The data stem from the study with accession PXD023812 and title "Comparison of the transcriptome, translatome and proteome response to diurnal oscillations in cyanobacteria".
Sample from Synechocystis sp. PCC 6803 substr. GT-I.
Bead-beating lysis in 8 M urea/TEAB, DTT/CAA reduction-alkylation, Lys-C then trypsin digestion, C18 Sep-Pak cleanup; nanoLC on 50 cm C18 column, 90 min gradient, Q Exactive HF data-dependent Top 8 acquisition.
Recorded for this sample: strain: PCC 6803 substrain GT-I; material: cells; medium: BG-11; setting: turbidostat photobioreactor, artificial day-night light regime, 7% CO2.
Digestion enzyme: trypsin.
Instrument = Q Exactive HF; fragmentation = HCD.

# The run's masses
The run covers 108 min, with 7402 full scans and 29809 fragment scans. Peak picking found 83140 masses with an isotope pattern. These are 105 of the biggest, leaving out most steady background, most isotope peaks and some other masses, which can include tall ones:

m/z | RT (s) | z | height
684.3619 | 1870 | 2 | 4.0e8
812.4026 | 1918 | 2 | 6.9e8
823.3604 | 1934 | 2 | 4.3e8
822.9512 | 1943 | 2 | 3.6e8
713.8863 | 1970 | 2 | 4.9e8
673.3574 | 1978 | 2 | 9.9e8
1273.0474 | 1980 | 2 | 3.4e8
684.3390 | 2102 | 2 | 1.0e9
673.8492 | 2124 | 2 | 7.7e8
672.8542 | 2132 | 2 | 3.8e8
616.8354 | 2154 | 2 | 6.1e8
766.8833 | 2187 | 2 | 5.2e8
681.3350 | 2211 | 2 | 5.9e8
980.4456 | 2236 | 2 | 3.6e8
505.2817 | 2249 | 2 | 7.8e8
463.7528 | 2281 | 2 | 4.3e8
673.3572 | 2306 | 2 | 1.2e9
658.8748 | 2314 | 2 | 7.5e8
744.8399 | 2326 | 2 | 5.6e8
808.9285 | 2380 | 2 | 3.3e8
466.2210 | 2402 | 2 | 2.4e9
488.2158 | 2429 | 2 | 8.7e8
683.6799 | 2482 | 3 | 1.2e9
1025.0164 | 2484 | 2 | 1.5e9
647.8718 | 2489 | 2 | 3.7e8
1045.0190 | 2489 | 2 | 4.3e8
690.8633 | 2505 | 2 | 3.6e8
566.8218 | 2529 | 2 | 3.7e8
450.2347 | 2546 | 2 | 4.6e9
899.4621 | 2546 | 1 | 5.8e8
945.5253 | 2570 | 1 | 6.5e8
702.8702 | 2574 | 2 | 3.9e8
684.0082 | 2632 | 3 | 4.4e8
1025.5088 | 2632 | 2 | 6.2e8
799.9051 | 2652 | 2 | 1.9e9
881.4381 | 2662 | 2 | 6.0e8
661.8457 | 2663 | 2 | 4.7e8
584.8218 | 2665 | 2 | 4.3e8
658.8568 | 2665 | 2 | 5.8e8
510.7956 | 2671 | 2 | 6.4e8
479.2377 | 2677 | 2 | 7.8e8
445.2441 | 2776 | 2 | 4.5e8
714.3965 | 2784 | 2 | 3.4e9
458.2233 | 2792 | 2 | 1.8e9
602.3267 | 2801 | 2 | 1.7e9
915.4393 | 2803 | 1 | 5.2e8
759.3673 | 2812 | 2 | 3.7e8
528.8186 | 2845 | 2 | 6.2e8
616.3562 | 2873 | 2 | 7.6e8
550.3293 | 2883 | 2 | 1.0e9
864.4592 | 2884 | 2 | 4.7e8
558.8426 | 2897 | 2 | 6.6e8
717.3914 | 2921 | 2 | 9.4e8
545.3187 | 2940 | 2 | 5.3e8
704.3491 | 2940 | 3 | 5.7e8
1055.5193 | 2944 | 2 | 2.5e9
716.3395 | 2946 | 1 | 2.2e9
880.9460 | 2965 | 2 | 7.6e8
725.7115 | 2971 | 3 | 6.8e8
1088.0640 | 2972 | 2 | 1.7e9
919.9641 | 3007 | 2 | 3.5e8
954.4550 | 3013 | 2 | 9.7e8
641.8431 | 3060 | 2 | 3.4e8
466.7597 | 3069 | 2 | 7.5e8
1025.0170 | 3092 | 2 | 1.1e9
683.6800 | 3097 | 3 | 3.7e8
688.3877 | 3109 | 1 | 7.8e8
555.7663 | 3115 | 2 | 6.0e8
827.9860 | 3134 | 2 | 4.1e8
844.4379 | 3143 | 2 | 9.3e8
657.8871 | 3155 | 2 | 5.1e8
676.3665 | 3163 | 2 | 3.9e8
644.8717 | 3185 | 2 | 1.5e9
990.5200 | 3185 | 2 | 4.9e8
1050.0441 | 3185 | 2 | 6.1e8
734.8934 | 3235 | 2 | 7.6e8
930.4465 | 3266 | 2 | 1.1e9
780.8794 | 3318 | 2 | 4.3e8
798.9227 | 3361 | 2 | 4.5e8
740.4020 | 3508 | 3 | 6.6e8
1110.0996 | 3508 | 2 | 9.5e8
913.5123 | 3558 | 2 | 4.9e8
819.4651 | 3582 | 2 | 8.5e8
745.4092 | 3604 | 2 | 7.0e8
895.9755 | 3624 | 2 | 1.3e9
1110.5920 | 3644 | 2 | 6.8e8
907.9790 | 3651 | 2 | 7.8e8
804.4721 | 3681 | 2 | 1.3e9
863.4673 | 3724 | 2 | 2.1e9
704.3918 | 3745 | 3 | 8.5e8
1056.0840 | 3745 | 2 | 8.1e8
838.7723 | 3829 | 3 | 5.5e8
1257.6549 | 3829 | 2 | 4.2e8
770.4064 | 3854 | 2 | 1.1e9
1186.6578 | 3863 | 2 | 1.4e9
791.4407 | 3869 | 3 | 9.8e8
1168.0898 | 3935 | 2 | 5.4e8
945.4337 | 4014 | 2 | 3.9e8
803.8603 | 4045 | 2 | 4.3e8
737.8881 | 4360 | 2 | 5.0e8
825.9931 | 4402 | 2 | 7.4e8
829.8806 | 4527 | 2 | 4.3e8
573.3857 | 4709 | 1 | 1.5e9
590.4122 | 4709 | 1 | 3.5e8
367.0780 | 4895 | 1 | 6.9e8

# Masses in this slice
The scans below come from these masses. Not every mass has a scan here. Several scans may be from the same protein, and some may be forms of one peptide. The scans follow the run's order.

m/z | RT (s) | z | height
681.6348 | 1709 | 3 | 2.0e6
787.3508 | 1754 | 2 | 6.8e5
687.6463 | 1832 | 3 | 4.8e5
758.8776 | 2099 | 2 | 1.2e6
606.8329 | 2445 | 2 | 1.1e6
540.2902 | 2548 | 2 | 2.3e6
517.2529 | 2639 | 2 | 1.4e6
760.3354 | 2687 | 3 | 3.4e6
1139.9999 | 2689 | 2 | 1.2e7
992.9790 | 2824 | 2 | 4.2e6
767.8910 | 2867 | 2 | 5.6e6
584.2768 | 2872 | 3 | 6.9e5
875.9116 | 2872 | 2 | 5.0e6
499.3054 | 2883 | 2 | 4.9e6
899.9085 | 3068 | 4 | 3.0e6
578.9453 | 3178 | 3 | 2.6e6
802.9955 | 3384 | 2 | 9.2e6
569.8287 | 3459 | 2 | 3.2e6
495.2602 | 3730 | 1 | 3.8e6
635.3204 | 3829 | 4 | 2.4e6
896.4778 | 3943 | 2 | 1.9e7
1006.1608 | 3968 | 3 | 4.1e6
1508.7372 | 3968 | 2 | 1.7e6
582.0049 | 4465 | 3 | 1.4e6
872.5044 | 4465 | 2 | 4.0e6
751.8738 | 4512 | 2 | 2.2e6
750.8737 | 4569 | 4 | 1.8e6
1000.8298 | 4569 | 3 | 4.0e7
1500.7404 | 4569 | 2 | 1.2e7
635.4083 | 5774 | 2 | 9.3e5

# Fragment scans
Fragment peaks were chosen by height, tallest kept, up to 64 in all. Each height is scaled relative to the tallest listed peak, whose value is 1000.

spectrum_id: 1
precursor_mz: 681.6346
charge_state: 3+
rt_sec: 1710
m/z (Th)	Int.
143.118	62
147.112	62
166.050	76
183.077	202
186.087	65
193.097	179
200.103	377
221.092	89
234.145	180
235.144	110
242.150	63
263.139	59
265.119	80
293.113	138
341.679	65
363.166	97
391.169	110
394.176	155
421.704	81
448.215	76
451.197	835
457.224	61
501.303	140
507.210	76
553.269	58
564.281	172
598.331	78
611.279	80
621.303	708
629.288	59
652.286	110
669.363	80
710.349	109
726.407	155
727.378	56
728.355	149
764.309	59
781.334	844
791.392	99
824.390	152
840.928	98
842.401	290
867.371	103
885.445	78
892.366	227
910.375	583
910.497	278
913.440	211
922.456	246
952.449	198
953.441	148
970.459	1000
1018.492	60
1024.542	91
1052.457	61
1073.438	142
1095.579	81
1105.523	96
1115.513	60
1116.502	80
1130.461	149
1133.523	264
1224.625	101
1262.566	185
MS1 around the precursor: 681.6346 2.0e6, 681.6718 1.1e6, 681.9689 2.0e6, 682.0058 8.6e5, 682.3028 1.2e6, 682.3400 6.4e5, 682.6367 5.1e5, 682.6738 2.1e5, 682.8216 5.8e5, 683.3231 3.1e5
Top hit: EDVREVNAGYEC(cam)GIGC(cam)SK
Confidence: 0.99
Marked peaks:
- 970.459: b9
- 781.334: y7
- 451.197: y4
- 621.303: y6
- 910.375: y8
- 842.401: b7
- 1133.523: b10
- 892.366: y8-H2O
- 913.440: b8
- 952.449: b9-H2O
- 1262.566: b11
- 234.145: y2
- 193.097: int. GY-CO
- 564.281: y5
- 394.176: y3
- 824.390: b7-H2O
- 728.355: b6
- 1130.461: y10
- 953.441: b9-NH3
- 1073.438: y9
- 293.113: int. YE
- 391.169: y7++
- 710.349: b6-H2O
- 1105.523: a10
- 221.092: int. GY
- 421.704: b7++
- 611.279: b5-H2O
- 265.119: int. YE-CO
- 1116.502: b10-NH3
- 885.445: a8
- 448.215: b8-H2O++
- 186.087: int. NA
- 147.112: y1
- 457.224: b8++
- 1115.513: b10-H2O
- 629.288: b5
- 764.309: y7-NH3
Probable co-eluting peptide: AQYVEDIEANPSPQPEKK [z=3] - b2 200.103, b3 363.166, y4 501.303, y8 910.497, y9 1024.542, y10 1095.579, y11 1224.625

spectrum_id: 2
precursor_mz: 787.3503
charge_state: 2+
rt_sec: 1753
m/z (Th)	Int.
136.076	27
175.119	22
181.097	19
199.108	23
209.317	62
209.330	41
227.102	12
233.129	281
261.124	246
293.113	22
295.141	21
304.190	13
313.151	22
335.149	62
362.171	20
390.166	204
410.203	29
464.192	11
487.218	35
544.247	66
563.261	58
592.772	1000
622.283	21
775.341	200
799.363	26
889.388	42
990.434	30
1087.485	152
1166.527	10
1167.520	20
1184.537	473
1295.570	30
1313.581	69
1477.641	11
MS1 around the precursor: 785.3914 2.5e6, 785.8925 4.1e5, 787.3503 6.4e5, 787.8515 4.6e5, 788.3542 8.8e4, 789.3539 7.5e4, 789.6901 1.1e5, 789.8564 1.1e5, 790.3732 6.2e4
Top hit: PYEPPTNPDVEC(cam)R
Confidence: 0.99
Marked peaks:
- 592.772: y10++
- 1184.537: y10
- 233.129: a2
- 261.124: b2
- 390.166: b3
- 775.341: y6
- 1087.485: y9
- 1313.581: y11
- 544.247: y9++
- 335.149: y2
- 563.261: y4
- 889.388: y7
- 487.218: b4
- 1295.570: y11-H2O
- 990.434: y8
- 410.203: int. PPTN
- 136.076: immonium Y
- 799.363: b7
- 199.108: int. PT
- 313.151: int. PTN
- 175.119: y1
- 293.113: int. YE
- 295.141: int. PTN-H2O
- 622.283: int. PPTNPD
- 1167.520: y10-NH3
- 362.171: a3
- 181.097: int. PT-H2O
- 227.102: int. EP
- 464.192: y3
- 1166.527: y10-H2O

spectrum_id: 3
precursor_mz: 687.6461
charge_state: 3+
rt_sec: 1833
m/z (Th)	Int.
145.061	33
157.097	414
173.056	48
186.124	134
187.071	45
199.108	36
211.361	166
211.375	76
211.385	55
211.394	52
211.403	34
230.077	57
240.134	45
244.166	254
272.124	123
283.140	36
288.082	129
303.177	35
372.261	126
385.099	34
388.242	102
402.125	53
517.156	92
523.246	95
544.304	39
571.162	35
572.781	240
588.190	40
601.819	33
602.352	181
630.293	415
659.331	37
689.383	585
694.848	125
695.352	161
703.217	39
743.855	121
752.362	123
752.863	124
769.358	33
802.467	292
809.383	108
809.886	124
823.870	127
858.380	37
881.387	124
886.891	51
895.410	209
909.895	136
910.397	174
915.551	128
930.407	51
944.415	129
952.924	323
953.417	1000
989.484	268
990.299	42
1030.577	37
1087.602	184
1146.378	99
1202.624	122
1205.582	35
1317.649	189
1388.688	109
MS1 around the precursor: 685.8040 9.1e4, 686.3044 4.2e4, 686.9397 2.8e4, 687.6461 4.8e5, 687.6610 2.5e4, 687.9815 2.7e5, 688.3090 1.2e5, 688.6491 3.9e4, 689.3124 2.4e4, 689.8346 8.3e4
Top hit: GVDGDNDADDGDLLSTEKPK
Confidence: 0.99
Marked peaks:
- 689.383: y6
- 157.097: b2
- 952.924: y18++
- 802.467: y7
- 244.166: y2
- 895.410: y17++
- 1317.649: y12
- 1087.602: y10
- 602.352: y5
- 695.352: y13++ 13C
- 944.415: y18-NH3++
- 288.082: int. DGD
- 915.551: y8
- 372.261: y3
- 694.848: y13++
- 752.863: y14++ 13C
- 809.886: y15++ 13C
- 272.124: b3
- 752.362: y14++
- 1202.624: y11
- 743.855: y14-NH3++
- 1388.688: y13
- 809.383: y15++
- 1146.378: b12
- 230.077: int. DN
- 402.125: int. DGDN
- 886.891: y17-NH3++
- 173.056: int. DG
- 187.071: int. DA
- 544.304: y10++
- 858.380: y16-NH3++
- 1030.577: y9
- 659.331: y12++
- 145.061: int. DG-CO
- 601.819: y11++

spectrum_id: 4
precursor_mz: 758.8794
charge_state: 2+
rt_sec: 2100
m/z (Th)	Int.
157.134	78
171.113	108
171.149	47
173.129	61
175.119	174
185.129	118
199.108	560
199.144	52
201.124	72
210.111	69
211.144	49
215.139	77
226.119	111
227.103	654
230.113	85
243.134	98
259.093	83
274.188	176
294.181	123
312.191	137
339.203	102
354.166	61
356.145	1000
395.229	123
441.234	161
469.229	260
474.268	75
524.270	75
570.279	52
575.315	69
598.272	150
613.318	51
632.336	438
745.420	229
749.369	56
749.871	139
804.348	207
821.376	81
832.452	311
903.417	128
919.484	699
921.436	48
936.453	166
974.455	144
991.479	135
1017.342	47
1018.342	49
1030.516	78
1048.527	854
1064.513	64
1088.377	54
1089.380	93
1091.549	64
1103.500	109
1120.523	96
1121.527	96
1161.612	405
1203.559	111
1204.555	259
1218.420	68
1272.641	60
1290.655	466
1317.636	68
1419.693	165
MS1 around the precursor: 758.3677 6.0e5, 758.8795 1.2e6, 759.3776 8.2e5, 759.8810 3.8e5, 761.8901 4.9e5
Top hit: PEEIESSLGTAEVR
Confidence: 0.99
Marked peaks:
- 356.145: b3
- 1048.527: y10
- 919.484: y9
- 227.103: b2
- 199.108: a2
- 1290.655: y12
- 632.336: y6
- 1161.612: y11
- 832.452: y8
- 469.229: b4
- 745.420: y7
- 274.188: y2
- 175.119: y1
- 1419.693: y13
- 441.234: a4
- 598.272: b5
- 749.871: prec-H2O++
- 171.113: int. LG
- 243.134: int. EI
- 230.113: int. GTA
- 259.093: int. EE
- 1030.516: y10-H2O
- 215.139: int. EI-CO
- 474.268: y4
- 201.124: int. SL
- 575.315: y5
- 173.129: int. SL-CO
- 1272.641: y12-H2O
- 570.279: a5

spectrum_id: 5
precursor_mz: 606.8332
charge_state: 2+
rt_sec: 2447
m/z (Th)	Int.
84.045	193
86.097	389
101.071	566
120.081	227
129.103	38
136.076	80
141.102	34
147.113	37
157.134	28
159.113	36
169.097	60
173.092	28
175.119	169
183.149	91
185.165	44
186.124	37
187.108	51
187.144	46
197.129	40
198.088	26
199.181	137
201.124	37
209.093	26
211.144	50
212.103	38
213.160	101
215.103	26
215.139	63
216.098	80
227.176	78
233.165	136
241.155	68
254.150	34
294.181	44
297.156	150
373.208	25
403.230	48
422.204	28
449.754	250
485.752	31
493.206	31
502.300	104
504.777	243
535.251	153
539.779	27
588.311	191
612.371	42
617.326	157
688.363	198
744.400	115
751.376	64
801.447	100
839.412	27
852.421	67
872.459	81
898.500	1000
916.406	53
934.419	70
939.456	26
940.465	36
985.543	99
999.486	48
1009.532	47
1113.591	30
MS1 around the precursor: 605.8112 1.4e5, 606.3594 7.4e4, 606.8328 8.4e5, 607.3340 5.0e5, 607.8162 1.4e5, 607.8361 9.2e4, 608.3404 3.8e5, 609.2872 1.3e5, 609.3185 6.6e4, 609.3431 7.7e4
Top hit: VSQPLADVIDR
Confidence: 0.99
Marked peaks:
- 898.500: y8
- 101.071: immonium Q
- 86.097: immonium L/I
- 449.754: y8++
- 504.777: y9-H2O++
- 688.363: y6
- 84.045: immonium Q-NH3
- 175.119: y1
- 617.326: y5
- 297.156: b3-H2O
- 502.300: y4
- 213.160: int. VI
- 801.447: y7
- 183.149: int. PL-CO
- 216.098: int. SQ
- 169.097: b2-H2O
- 187.108: b2
- 211.144: int. PL
- 403.230: y3
- 1009.532: y9-NH3
- 185.165: int. VI-CO
- 159.113: a2
- 1113.591: y10
- 198.088: int. SQ-H2O
- 215.103: int. DV

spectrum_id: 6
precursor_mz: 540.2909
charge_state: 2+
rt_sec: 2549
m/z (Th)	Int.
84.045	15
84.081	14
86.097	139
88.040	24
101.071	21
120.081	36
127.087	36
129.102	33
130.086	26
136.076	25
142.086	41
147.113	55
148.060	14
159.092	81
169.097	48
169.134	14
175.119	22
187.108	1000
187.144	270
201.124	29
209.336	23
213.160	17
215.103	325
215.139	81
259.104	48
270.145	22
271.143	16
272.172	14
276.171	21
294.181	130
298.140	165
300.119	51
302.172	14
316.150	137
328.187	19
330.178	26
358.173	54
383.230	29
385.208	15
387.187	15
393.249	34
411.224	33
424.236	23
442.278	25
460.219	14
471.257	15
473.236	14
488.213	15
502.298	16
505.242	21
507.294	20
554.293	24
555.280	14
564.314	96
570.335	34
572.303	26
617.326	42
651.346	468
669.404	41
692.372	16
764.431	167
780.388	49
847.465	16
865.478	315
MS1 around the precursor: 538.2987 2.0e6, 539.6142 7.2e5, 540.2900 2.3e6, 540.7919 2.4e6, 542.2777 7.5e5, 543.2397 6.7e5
Top hit: DVTLSGNVFK
Confidence: 0.99
Marked peaks:
- 187.108: a2
- 651.346: y6
- 215.103: b2
- 865.478: y8
- 187.144: int. TL-CO
- 764.431: y7
- 298.140: b3-H2O
- 86.097: immonium L/I
- 316.150: b3
- 294.181: y2
- 564.314: y5
- 215.139: int. TL
- 147.113: y1
- 358.173: int. SGNV
- 259.104: int. SGN
- 120.081: immonium F
- 393.249: y3
- 129.102: y1-H2O
- 411.224: b4-H2O
- 201.124: int. VT
- 130.086: y1-NH3
- 88.040: a1
- 424.236: y8-H2O++
- 276.171: y2-H2O
- 507.294: y4
- 271.143: int. GNV
- 847.465: y8-H2O
- 84.081: immonium K-NH3
- 555.280: b6-H2O
- 302.172: int. TLS

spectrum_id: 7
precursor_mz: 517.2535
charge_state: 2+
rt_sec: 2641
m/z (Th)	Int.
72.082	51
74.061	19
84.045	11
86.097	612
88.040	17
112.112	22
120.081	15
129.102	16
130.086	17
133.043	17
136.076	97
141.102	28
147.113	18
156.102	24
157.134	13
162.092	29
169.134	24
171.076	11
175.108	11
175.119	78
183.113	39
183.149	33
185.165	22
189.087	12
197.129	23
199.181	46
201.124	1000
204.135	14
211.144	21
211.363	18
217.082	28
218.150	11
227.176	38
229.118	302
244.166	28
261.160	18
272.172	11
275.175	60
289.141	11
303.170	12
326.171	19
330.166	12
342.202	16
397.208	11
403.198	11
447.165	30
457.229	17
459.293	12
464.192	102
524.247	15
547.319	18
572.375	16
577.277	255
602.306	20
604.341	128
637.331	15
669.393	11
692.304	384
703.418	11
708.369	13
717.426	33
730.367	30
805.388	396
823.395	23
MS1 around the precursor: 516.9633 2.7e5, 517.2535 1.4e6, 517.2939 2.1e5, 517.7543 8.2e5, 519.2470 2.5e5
Top hit: DILDIC(cam)ER
Confidence: 0.99
Marked peaks:
- 201.124: a2
- 86.097: immonium L/I
- 805.388: y6
- 692.304: y5
- 229.118: b2
- 577.277: y4
- 464.192: y3
- 175.119: y1
- 199.181: int. IL-CO
- 227.176: int. IL
- 447.165: y3-NH3
- 457.229: b4
- 133.043: immonium C(cam)
- 88.040: a1
- 342.202: b3
- 403.198: y6++
- 289.141: y4++
- 84.045: immonium E-H2O

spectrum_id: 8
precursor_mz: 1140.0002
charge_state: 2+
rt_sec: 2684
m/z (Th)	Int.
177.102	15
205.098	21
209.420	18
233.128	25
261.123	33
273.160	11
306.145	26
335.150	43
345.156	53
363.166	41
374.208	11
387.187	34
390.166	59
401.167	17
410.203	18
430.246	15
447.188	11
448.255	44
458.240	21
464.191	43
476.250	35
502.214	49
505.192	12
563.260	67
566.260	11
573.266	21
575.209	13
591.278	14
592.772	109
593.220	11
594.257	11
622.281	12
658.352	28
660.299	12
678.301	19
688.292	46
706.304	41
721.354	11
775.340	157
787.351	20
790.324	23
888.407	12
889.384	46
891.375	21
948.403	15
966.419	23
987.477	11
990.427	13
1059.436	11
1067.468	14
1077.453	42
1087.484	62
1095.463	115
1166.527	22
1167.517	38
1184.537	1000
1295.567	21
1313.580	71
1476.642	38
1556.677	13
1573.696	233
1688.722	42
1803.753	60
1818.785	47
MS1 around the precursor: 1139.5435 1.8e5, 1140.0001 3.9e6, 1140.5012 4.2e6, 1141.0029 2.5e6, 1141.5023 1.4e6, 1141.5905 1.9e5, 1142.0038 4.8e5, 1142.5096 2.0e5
Against scan 2, the neutral mass is about 705.30 Da heavier. Shared peaks include scan 2's y4, y6, y7, y8, y9, y10, y10++ and y11. Shifted by that mass: scan 2's b2 to 966.419 (b9 here), b3 to 1095.463 (b10 here).
Top hit: GFTGIDDPYEPPTNPDVEC(cam)R
Confidence: 0.99
Marked peaks:
- 1184.537: y10
- 1573.696: y13
- 775.340: y6
- 1095.463: b10
- 592.772: y10++
- 1313.580: y11
- 563.260: y4
- 1087.484: y9
- 1803.753: y15
- 390.166: int. PYE
- 345.156: b4-H2O
- 889.384: y7
- 688.292: b7-H2O
- 448.255: a5
- 335.150: y2
- 464.191: y3
- 1077.453: b10-H2O
- 1688.722: y14
- 706.304: b7
- 363.166: b4
- 1476.642: y12
- 1167.517: y10-NH3
- 476.250: b5
- 387.187: int. TGID
- 261.123: int. PY
- 306.145: b3
- 233.128: int. PY-CO
- 966.419: b9
- 1166.527: y10-H2O
- 458.240: b5-H2O
- 1295.567: y11-H2O
- 205.098: b2
- 573.266: b6-H2O
- 787.351: y13++
- 410.203: int. PPTN
- 401.167: int. GIDD
- 948.403: b9-H2O
- 177.102: a2
- 591.278: b6
- 1067.468: a10
- 990.427: y8
- 1556.677: y13-NH3
- 505.192: int. DPYE
- 622.281: int. PPTNPD

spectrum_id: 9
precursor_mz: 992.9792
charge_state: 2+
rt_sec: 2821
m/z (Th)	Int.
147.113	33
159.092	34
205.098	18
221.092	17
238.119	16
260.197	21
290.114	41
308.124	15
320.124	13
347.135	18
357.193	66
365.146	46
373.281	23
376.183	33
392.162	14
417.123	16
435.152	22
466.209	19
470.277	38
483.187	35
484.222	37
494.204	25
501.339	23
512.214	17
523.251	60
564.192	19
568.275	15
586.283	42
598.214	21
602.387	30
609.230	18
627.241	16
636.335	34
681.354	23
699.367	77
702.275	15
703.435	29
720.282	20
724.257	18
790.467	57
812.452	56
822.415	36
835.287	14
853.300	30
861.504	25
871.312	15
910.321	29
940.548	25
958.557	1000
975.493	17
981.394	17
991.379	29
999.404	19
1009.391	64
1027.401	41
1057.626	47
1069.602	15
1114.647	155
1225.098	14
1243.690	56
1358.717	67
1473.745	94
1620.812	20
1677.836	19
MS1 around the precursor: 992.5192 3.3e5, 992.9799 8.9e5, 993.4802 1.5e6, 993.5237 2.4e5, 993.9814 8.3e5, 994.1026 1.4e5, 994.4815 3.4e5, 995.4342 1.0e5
Top hit: GSYGFDDEGVPASTTQLIK
Confidence: 0.99
Marked peaks:
- 958.557: y9
- 1114.647: y11
- 1473.745: y14
- 1358.717: y13
- 1009.391: b10-H2O
- 790.467: y7
- 1243.690: y12
- 1057.626: y10
- 365.146: b4
- 586.283: int. PASTTQ
- 290.114: b3-H2O
- 1027.401: b10
- 484.222: a5
- 483.187: int. YGFD
- 147.113: y1
- 602.387: y5
- 853.300: b8-H2O
- 910.321: b9-H2O
- 703.435: y6
- 940.548: y9-H2O
- 861.504: y8
- 494.204: b5-H2O
- 501.339: y4
- 373.281: y3
- 435.152: int. GFDD
- 260.197: y2
- 1620.812: y15
- 999.404: a10
- 1677.836: y16
- 609.230: b6-H2O
- 724.257: b7-H2O
- 205.098: int. GF
- 347.135: b4-H2O
- 221.092: int. YG
- 512.214: b5
- 627.241: b6
- 417.123: int. DDEG
- 871.312: b8
- 308.124: b3
- 320.124: int. GFD

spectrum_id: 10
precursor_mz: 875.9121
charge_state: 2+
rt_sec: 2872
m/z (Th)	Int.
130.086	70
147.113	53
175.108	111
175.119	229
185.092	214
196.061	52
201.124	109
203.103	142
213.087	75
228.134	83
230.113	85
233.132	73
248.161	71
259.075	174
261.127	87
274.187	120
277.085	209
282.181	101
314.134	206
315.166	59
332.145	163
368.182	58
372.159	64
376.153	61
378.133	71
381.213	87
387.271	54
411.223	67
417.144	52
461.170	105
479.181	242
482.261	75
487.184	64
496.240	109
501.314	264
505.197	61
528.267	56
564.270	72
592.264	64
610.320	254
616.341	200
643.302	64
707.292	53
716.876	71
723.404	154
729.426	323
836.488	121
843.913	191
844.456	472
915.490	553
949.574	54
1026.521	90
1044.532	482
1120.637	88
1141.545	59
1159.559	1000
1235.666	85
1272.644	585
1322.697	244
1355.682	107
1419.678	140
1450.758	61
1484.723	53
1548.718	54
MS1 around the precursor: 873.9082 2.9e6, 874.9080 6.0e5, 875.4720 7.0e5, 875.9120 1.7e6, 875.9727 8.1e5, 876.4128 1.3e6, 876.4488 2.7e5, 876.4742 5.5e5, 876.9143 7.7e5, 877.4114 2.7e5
Top hit: TTEM(ox)LDEADLDNLVR
Confidence: 0.99
Marked peaks:
- 1159.559: y10
- 1272.644: y11
- 915.490: y8
- 1044.532: y9
- 844.456: y7
- 729.426: y6
- 501.314: y4
- 479.181: b4
- 175.119: y1
- 185.092: b2-H2O
- 277.085: int. EM(ox)
- 314.134: b3-H2O
- 616.341: y5
- 843.913: prec-CH4SO++
- 259.075: int. EM(ox)-H2O
- 332.145: b3
- 203.103: b2
- 1419.678: y12
- 274.187: y2
- 175.108: a2
- 1355.682: y12-CH4SO
- 461.170: b4-H2O
- 1026.521: y9-H2O
- 261.127: int. M(ox)L
- 228.134: int. NL
- 233.132: int. M(ox)L-CO
- 564.270: a5
- 378.133: int. TEM(ox)
- 592.264: b5
- 505.197: int. EM(ox)LD
- 376.153: int. M(ox)LD
- 1141.545: y10-H2O
- 528.267: b5-CH4SO
- 1548.718: y13
- 387.271: y3
- 1484.723: y13-CH4SO
- 707.292: b6

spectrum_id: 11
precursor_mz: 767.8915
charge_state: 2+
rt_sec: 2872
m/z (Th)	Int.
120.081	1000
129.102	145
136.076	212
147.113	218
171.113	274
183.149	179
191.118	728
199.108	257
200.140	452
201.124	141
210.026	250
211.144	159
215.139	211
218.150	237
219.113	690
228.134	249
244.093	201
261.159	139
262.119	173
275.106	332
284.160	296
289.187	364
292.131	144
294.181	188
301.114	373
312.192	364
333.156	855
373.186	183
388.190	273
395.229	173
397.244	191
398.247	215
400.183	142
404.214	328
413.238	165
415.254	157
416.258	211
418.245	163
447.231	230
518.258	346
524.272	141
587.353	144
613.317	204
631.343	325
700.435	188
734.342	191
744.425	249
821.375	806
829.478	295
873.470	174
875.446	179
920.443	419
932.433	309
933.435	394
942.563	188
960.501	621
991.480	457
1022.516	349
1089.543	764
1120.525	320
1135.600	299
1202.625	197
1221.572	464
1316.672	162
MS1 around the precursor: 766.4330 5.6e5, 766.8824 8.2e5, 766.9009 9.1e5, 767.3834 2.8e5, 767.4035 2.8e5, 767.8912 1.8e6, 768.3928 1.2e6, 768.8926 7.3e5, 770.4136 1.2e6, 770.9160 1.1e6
Top hit: GDQVLFEGNIDSLK
Confidence: 0.90
Marked peaks:
- 120.081: immonium F
- 301.114: b3
- 1022.516: y9
- 1135.600: y10
- 147.113: y1
- 875.446: y8
- 129.102: y1-H2O
- 400.183: b4

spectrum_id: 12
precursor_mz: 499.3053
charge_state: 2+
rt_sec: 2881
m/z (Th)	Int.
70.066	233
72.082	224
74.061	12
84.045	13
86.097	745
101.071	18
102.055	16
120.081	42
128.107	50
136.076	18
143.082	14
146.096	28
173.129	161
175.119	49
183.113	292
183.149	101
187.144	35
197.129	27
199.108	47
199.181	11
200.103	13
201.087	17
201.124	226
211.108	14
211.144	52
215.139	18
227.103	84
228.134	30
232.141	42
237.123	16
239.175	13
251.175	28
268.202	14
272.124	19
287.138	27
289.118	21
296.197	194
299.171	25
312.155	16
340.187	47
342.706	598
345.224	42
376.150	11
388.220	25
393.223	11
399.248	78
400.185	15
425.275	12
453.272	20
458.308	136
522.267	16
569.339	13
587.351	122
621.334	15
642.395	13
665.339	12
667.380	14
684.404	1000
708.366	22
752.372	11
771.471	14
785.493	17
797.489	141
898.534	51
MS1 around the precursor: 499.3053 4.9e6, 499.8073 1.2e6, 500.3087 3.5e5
Top hit: VTLPELIGR
Confidence: 0.99
Marked peaks:
- 684.404: y6
- 86.097: immonium L/I
- 342.706: y6++
- 183.113: b2-H2O
- 70.066: immonium P
- 201.124: b2
- 72.082: immonium V
- 296.197: b3-H2O
- 173.129: a2
- 797.489: y7
- 458.308: y4
- 587.351: y5
- 183.149: int. LP-CO
- 227.103: int. PE
- 399.248: y7++
- 211.144: int. LP
- 898.534: y8
- 175.119: y1
- 340.187: int. LPE
- 199.108: int. PE-CO
- 345.224: y3
- 232.141: y2
- 187.144: int. TL-CO
- 197.129: int. TL-H2O
- 453.272: int. LPEL
- 215.139: int. TL
- 102.055: immonium E
- 667.380: y6-NH3
- 569.339: y5-H2O
- 84.045: immonium E-H2O
- 74.061: immonium T

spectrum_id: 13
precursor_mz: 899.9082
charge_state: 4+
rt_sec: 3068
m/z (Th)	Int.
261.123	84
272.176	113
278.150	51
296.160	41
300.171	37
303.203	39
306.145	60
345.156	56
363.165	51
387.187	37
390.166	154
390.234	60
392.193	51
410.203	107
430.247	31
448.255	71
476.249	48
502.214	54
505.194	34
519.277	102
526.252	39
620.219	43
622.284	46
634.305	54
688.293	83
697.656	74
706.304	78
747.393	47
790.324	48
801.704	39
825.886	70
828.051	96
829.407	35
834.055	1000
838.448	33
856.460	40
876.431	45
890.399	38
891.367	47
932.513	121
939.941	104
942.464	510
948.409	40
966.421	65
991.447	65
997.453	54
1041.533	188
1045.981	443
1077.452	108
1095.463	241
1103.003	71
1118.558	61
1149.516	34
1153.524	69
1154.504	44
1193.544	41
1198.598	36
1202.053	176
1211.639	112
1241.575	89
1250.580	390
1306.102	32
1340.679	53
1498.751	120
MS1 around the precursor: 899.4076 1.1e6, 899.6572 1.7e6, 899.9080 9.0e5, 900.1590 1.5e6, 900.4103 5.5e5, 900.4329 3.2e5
Top hit: GFTGIDDPYEPPTNPDVEC(cam)RTDLEELDESVGK at M+2
Confidence: 0.99
Marked peaks:
- 834.055: y22+++
- 1045.981: y18++
- 1250.580: y22++
- 1095.463: b10
- 1202.053: y21++
- 390.166: int. PYE
- 1077.452: b10-H2O
- 410.203: int. PPTN
- 939.941: y16++
- 519.277: y5
- 1241.575: y22-H2O++
- 261.123: int. PY
- 688.293: b7-H2O
- 706.304: b7
- 697.656: y18+++
- 1103.003: y19++
- 448.255: a5
- 825.886: y14++
- 1153.524: y20++
- 966.421: b9
- 1118.558: y10
- 306.145: b3
- 390.234: y4
- 345.156: b4-H2O
- 997.453: y17++
- 634.305: y6
- 363.165: b4
- 278.150: a3
- 476.249: b5
- 747.393: y7
- 622.284: int. PPTNPD
- 876.431: y8
- 1193.544: y21-NH3++
- 296.160: int. PPT
- 948.409: b9-H2O
- 801.704: y21+++
- 303.203: y3
- 890.399: y15++
- 387.187: int. TGID
- 505.194: int. DPYE
- 1306.102: y23-H2O++

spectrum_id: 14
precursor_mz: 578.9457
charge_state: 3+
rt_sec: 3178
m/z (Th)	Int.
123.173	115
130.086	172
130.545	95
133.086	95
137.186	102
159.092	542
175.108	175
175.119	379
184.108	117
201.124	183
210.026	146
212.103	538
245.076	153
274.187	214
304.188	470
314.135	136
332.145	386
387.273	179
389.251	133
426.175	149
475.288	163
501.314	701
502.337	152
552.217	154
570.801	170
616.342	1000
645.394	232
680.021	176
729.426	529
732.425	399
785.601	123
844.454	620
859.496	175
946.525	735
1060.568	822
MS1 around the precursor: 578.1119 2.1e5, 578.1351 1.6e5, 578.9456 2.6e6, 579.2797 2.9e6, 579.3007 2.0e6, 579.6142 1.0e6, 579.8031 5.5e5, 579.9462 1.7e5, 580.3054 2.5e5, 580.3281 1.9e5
Relative to scan 10, this peptide measures about 15.99 Da lighter. Recurring here: scan 10's b3, y1, y2, y3, y4, y5, y6 and y7.
Top hit: TTEMLDEADLDNLVR
Confidence: 0.99
Marked peaks:
- 616.342: y5
- 501.314: y4
- 844.454: y7
- 729.426: y6
- 332.145: b3
- 175.119: y1
- 274.187: y2
- 387.273: y3
- 175.108: a2
- 245.076: int. DE
- 314.135: b3-H2O

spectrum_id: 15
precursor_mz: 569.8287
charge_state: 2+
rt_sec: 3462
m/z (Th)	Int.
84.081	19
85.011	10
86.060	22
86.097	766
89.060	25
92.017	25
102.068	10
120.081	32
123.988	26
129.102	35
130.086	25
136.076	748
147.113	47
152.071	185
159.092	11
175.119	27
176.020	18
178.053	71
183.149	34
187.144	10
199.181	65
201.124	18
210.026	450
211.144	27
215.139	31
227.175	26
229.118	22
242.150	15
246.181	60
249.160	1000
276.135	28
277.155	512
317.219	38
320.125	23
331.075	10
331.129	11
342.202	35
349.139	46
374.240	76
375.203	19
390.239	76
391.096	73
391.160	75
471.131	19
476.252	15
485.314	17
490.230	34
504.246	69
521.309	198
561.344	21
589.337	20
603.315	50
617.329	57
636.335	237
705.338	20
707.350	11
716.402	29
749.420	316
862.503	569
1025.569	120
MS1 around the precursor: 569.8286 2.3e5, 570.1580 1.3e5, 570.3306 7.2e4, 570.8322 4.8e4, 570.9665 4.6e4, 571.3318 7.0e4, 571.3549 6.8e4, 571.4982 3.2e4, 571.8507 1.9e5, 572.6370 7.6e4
Top hit: LYLLDFGAVK
Confidence: 0.99
Marked peaks:
- 249.160: a2
- 86.097: immonium L/I
- 136.076: immonium Y
- 862.503: y8
- 277.155: b2
- 749.420: y7
- 636.335: y6
- 521.309: y5
- 1025.569: y9
- 390.239: b3
- 374.240: y4
- 391.160: int. DFGA
- 199.181: int. LL-CO
- 246.181: y2
- 147.113: y1
- 317.219: y3
- 129.102: y1-H2O
- 342.202: int. LLD
- 120.081: immonium F
- 276.135: int. FGA
- 227.175: int. LL
- 130.086: y1-NH3
- 320.125: int. DFG
- 229.118: int. LD
- 375.203: int. FGAV
- 84.081: immonium K-NH3
- 201.124: int. LD-CO
- 485.314: b4-H2O

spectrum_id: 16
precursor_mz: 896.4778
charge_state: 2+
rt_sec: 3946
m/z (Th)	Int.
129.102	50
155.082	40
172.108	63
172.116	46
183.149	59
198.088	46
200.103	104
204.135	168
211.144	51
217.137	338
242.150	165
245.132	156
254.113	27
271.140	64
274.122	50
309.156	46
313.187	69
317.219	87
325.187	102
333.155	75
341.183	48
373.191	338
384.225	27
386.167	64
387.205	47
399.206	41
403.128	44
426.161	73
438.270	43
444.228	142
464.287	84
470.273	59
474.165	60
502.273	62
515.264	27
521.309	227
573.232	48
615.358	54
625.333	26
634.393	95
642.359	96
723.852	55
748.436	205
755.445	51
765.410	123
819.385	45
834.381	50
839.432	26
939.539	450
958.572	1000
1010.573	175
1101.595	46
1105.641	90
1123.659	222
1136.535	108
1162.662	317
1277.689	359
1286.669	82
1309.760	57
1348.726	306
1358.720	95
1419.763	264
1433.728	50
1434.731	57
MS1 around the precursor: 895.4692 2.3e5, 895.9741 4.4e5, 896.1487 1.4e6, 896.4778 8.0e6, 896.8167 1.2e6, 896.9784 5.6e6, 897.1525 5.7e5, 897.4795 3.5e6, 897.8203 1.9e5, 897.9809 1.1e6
Top hit: MLQAADGFPINLGFLGK
Confidence: 0.99
Marked peaks:
- 958.572: y9
- 1277.689: y12
- 373.191: b3
- 217.137: a2
- 1162.662: y11
- 1348.726: y13
- 1419.763: y14
- 521.309: y5
- 748.436: y7
- 204.135: y2
- 242.150: int. LQ
- 245.132: b2
- 444.228: b4
- 765.410: y15-H2O++
- 200.103: int. QA
- 325.187: int. PIN
- 642.359: int. PINLGF
- 634.393: y6
- 1105.641: y10
- 317.219: y3
- 464.287: y4
- 313.187: int. LQA
- 271.140: int. QAA
- 386.167: int. QAAD
- 172.108: int. QA-CO
- 183.149: int. PI-CO
- 211.144: int. PI
- 129.102: y1-H2O
- 834.381: b8
- 438.270: int. PINL
- 384.225: int. LQAA
- 515.264: b5

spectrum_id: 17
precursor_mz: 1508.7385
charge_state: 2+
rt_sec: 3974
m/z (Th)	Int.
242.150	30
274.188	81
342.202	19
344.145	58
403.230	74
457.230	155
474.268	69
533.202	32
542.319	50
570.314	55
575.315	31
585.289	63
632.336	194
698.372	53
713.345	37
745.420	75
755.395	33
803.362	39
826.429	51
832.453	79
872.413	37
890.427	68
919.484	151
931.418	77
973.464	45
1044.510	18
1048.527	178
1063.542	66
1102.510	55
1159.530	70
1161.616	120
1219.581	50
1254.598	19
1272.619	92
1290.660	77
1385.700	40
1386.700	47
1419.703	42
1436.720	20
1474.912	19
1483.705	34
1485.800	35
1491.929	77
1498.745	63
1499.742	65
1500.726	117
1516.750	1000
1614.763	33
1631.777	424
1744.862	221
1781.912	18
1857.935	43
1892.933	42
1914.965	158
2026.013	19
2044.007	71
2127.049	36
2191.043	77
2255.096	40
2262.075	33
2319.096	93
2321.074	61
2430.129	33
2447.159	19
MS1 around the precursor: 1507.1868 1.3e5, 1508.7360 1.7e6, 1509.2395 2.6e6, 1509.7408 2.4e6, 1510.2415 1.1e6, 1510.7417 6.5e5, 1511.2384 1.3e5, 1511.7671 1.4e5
Against scan 4, this peptide measures about 1499.72 Da heavier. Shared peaks include scan 4's y6, y7, y8, y9, y10, y11, y12 and y13.
Top hit: LLDDIQGAM(ox)EGLLDPEEIESSLGTAEVR
Confidence: 0.99
Marked peaks:
- 1516.750: y14
- 1631.777: y15
- 1744.862: y16
- 632.336: y6
- 1048.527: y10
- 1914.965: y18
- 457.230: b4
- 919.484: y9
- 1161.616: y11
- 1500.726: b14
- 2319.096: y22
- 1272.619: b12
- 274.188: y2
- 832.453: y8
- 2191.043: y20
- 1290.660: y12
- 745.420: y7
- 403.230: y3
- 2044.007: y19
- 1159.530: b11
- 474.268: y4
- 1499.742: prec-H2O++
- 1498.745: y14-H2O
- 344.145: int. LDD
- 570.314: b5
- 1102.510: b10
- 698.372: b6
- 826.429: b8
- 542.319: a5
- 1386.700: b13 13C
- 973.464: b9
- 1857.935: y17
- 1419.703: y13
- 2255.096: y22-CH4SO
- 1385.700: b13
- 2127.049: y20-CH4SO
- 1483.705: b14-NH3
- 2262.075: y21
- 755.395: b7
- 2430.129: y23-NH3
- 1614.763: y15-NH3
- 575.315: y5
- 242.150: int. IQ
- 1436.720: b14-CH4SO
- 1254.598: b12-H2O
- 2447.159: y23
- 2026.013: y19-H2O
- 342.202: b3

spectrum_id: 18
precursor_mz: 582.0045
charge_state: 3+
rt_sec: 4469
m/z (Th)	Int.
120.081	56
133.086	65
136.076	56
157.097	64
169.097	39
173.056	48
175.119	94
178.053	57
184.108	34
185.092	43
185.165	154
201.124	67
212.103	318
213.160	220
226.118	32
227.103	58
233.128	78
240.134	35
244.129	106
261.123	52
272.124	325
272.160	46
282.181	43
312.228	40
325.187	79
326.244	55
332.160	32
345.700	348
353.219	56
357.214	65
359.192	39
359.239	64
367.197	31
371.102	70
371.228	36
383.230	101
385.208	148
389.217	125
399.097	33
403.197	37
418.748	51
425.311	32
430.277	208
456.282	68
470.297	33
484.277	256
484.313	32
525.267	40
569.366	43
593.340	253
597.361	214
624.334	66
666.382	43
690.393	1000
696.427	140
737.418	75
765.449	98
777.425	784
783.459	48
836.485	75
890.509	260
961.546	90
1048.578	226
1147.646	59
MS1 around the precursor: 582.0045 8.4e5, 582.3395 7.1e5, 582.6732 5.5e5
Top hit: N(deam)GVIVLVSAISPYAAIR
Confidence: 0.99
Marked peaks:
- 690.393: y6
- 777.425: y7
- 345.700: y6++
- 272.124: b3
- 890.509: y8
- 484.277: b5
- 593.340: y5
- 1048.578: y10
- 213.160: int. VI
- 597.361: b6
- 430.277: y4
- 185.165: int. VI-CO
- 385.208: b4
- 696.427: b7
- 389.217: y7++
- 244.129: a3
- 765.449: b8-H2O
- 175.119: y1
- 961.546: y9
- 233.128: int. PY-CO
- 836.485: b9-H2O
- 456.282: a5
- 201.124: int. IS
- 357.214: a4
- 157.097: int. GV
- 359.239: y3
- 1147.646: y11
- 136.076: immonium Y
- 326.244: int. IVL
- 261.123: int. PY
- 783.459: b8
- 173.056: b2
- 272.160: int. SAI
- 569.366: a6
- 185.092: int. SP
- 312.228: int. VIV
- 359.192: int. SAIS
- 403.197: int. PYAA
- 371.228: int. LVSA
- 332.160: int. PYA
- 425.311: int. VIVL
- 367.197: b4-H2O

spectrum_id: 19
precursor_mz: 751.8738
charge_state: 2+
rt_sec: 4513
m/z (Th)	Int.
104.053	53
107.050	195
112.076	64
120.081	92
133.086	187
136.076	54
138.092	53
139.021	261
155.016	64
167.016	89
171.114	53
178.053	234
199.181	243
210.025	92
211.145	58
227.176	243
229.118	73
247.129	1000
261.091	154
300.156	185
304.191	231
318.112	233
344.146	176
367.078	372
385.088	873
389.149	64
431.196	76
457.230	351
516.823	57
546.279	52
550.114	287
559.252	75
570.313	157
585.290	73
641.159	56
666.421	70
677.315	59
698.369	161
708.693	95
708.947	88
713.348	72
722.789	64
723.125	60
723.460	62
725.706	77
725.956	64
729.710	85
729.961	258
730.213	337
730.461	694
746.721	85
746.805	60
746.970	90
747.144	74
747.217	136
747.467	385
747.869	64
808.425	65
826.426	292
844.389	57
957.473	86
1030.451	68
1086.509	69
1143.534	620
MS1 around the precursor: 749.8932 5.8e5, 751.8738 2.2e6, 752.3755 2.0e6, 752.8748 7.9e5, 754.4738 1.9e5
Relative to scan 17, this peptide measures about 1513.73 Da lighter. Shared peaks include that scan's b4, b5, b6 and b8. Moved by the same mass: scan 17's y20 to 677.315 (y6 here).
Top hit: LLDDIQGAMEGLLD
Confidence: 0.99
Marked peaks:
- 247.129: y2
- 1143.534: b11
- 457.230: b4
- 826.426: b8
- 227.176: b2
- 199.181: a2
- 318.112: int. MEG
- 300.156: int. EGL
- 344.146: int. LDD
- 698.369: b6
- 570.313: b5
- 957.473: b9
- 431.196: int. MEGL
- 229.118: y2-H2O
- 1086.509: b10
- 808.425: b8-H2O
- 389.149: int. GAME
- 677.315: y6
- 104.053: immonium M
- 546.279: y5

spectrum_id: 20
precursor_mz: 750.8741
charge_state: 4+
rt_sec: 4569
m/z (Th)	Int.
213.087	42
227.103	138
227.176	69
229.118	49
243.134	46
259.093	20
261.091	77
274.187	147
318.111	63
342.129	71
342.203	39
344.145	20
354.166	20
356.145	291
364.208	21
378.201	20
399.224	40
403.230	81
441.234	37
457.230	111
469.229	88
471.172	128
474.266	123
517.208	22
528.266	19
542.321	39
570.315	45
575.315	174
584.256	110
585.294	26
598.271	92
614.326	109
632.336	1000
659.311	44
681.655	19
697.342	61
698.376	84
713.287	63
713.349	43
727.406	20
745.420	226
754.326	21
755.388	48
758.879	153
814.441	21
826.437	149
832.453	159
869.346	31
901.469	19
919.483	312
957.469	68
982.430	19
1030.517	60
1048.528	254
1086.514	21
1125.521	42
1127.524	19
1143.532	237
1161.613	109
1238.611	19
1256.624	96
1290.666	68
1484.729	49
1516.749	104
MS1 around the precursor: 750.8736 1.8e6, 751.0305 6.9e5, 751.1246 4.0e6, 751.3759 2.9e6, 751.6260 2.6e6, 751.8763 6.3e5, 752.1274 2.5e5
Compared with scan 17, this peptide measures about 16.00 Da lighter. The peaks in common include scan 17's y6, y7, y8, y9, y10, y11, y12 and y14. Shifted by that mass: that scan's b9 to 957.469, b10 to 1086.514, b11 to 1143.532, b12 to 1256.624, b14 to 1484.729.
Top hit: LLDDIQGAMEGLLDPEEIESSLGTAEVR
Confidence: 0.99
Marked peaks:
- 632.336: y6
- 919.483: y9
- 356.145: int. PEE
- 1048.528: y10
- 1143.532: b11
- 745.420: y7
- 575.315: y5
- 832.453: y8
- 758.879: y14++
- 826.437: b8
- 274.187: y2
- 227.103: int. PE
- 471.172: int. DPEE
- 474.266: y4
- 457.230: b4
- 1161.613: y11
- 614.326: y6-H2O
- 1516.749: y14
- 1256.624: b12
- 598.271: int. PEEIE
- 469.229: int. PEEI
- 698.376: b6
- 403.230: y3
- 261.091: int. ME
- 342.129: int. DPE
- 227.176: b2
- 957.469: b9
- 1290.666: y12
- 318.111: int. MEG
- 1030.517: y10-H2O
- 229.118: int. LD
- 1484.729: b14
- 755.388: b7
- 243.134: int. EI
- 570.315: b5
- 1125.521: b11-H2O
- 213.087: int. DP
- 399.224: int. GLLD
- 342.203: b3
- 542.321: a5
- 364.208: y7-H2O++
- 814.441: y8-H2O
- 1086.514: b10
- 259.093: int. EE
- 727.406: y7-H2O
- 344.145: int. LDD
- 1238.611: b12-H2O
- 901.469: y9-H2O

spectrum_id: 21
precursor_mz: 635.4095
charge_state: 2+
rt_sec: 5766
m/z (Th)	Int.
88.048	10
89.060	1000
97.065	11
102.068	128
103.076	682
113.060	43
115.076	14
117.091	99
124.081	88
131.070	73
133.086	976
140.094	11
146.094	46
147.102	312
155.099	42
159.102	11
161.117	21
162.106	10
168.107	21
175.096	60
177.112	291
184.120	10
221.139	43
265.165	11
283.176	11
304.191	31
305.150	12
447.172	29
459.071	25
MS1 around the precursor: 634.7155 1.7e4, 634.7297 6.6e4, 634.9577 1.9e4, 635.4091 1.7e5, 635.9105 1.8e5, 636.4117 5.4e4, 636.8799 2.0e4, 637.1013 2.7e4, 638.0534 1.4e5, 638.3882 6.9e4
Top hit: no reliable match

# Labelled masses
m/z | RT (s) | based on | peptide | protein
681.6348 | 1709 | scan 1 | EDVREVNAGYEC(cam)GIGC(cam)SK | infB
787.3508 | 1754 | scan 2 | PYEPPTNPDVEC(cam)R | cysC
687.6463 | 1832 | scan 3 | GVDGDNDADDGDLLSTEKPK | infB
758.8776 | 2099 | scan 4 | PEEIESSLGTAEVR | infB
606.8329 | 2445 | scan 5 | VSQPLADVIDR | spkF
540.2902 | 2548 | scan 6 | DVTLSGNVFK | slr0863
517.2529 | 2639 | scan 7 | DILDIC(cam)ER | infB
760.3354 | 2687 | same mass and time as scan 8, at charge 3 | GFTGIDDPYEPPTNPDVEC(cam)R | cysC
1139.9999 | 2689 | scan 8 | GFTGIDDPYEPPTNPDVEC(cam)R | cysC
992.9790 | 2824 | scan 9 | GSYGFDDEGVPASTTQLIK | slr0863
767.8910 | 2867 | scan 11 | GDQVLFEGNIDSLK | infB
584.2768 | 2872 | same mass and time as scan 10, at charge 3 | TTEM(ox)LDEADLDNLVR | infB
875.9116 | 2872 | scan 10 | TTEM(ox)LDEADLDNLVR | infB
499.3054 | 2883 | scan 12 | VTLPELIGR | slr0863
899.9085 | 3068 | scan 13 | GFTGIDDPYEPPTNPDVEC(cam)RTDLEELDESVGK at M+2 | cysC
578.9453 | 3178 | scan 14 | TTEMLDEADLDNLVR | infB
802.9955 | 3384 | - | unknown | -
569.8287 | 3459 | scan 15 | LYLLDFGAVK | spkF
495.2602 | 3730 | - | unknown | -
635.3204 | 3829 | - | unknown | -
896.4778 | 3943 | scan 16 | MLQAADGFPINLGFLGK | ureC
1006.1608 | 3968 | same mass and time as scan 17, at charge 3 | LLDDIQGAM(ox)EGLLDPEEIESSLGTAEVR | infB
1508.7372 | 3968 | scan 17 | LLDDIQGAM(ox)EGLLDPEEIESSLGTAEVR | infB
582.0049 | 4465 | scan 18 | N(deam)GVIVLVSAISPYAAIR | cysC
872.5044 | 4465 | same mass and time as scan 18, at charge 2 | N(deam)GVIVLVSAISPYAAIR | cysC
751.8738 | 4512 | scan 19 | LLDDIQGAMEGLLD | infB
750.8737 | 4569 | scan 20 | LLDDIQGAMEGLLDPEEIESSLGTAEVR | infB
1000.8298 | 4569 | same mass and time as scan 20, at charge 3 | LLDDIQGAMEGLLDPEEIESSLGTAEVR | infB
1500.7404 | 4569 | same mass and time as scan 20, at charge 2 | LLDDIQGAMEGLLDPEEIESSLGTAEVR | infB
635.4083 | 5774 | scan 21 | unknown | -

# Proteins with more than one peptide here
- Scans 1, 3, 4, 7, 10, 11, 14, 17, 19 and 20: 8 peptides of Translation initiation factor IF-2 (infB, P72689). These scans cover residues 21-28, 272-291, 479-493, 885-912, 943-956 and 960-977 of its 1001 residues.
- Scans 2, 8, 13 and 18: 4 peptides of Probable adenylyl-sulfate kinase (cysC, P72940). These scans cover residues 76-92 and 133-164 of its 177 residues.
- Scans 5 and 15: 2 peptides of Serine/threonine-protein kinase F (spkF, P73469). These scans cover residues 201-210 and 284-294 of its 495 residues.
- Scans 6, 9 and 12: 3 peptides of Metalloprotease slr0863 (slr0863, P73754). These scans cover residues 8-16, 290-308 and 405-414 of its 463 residues.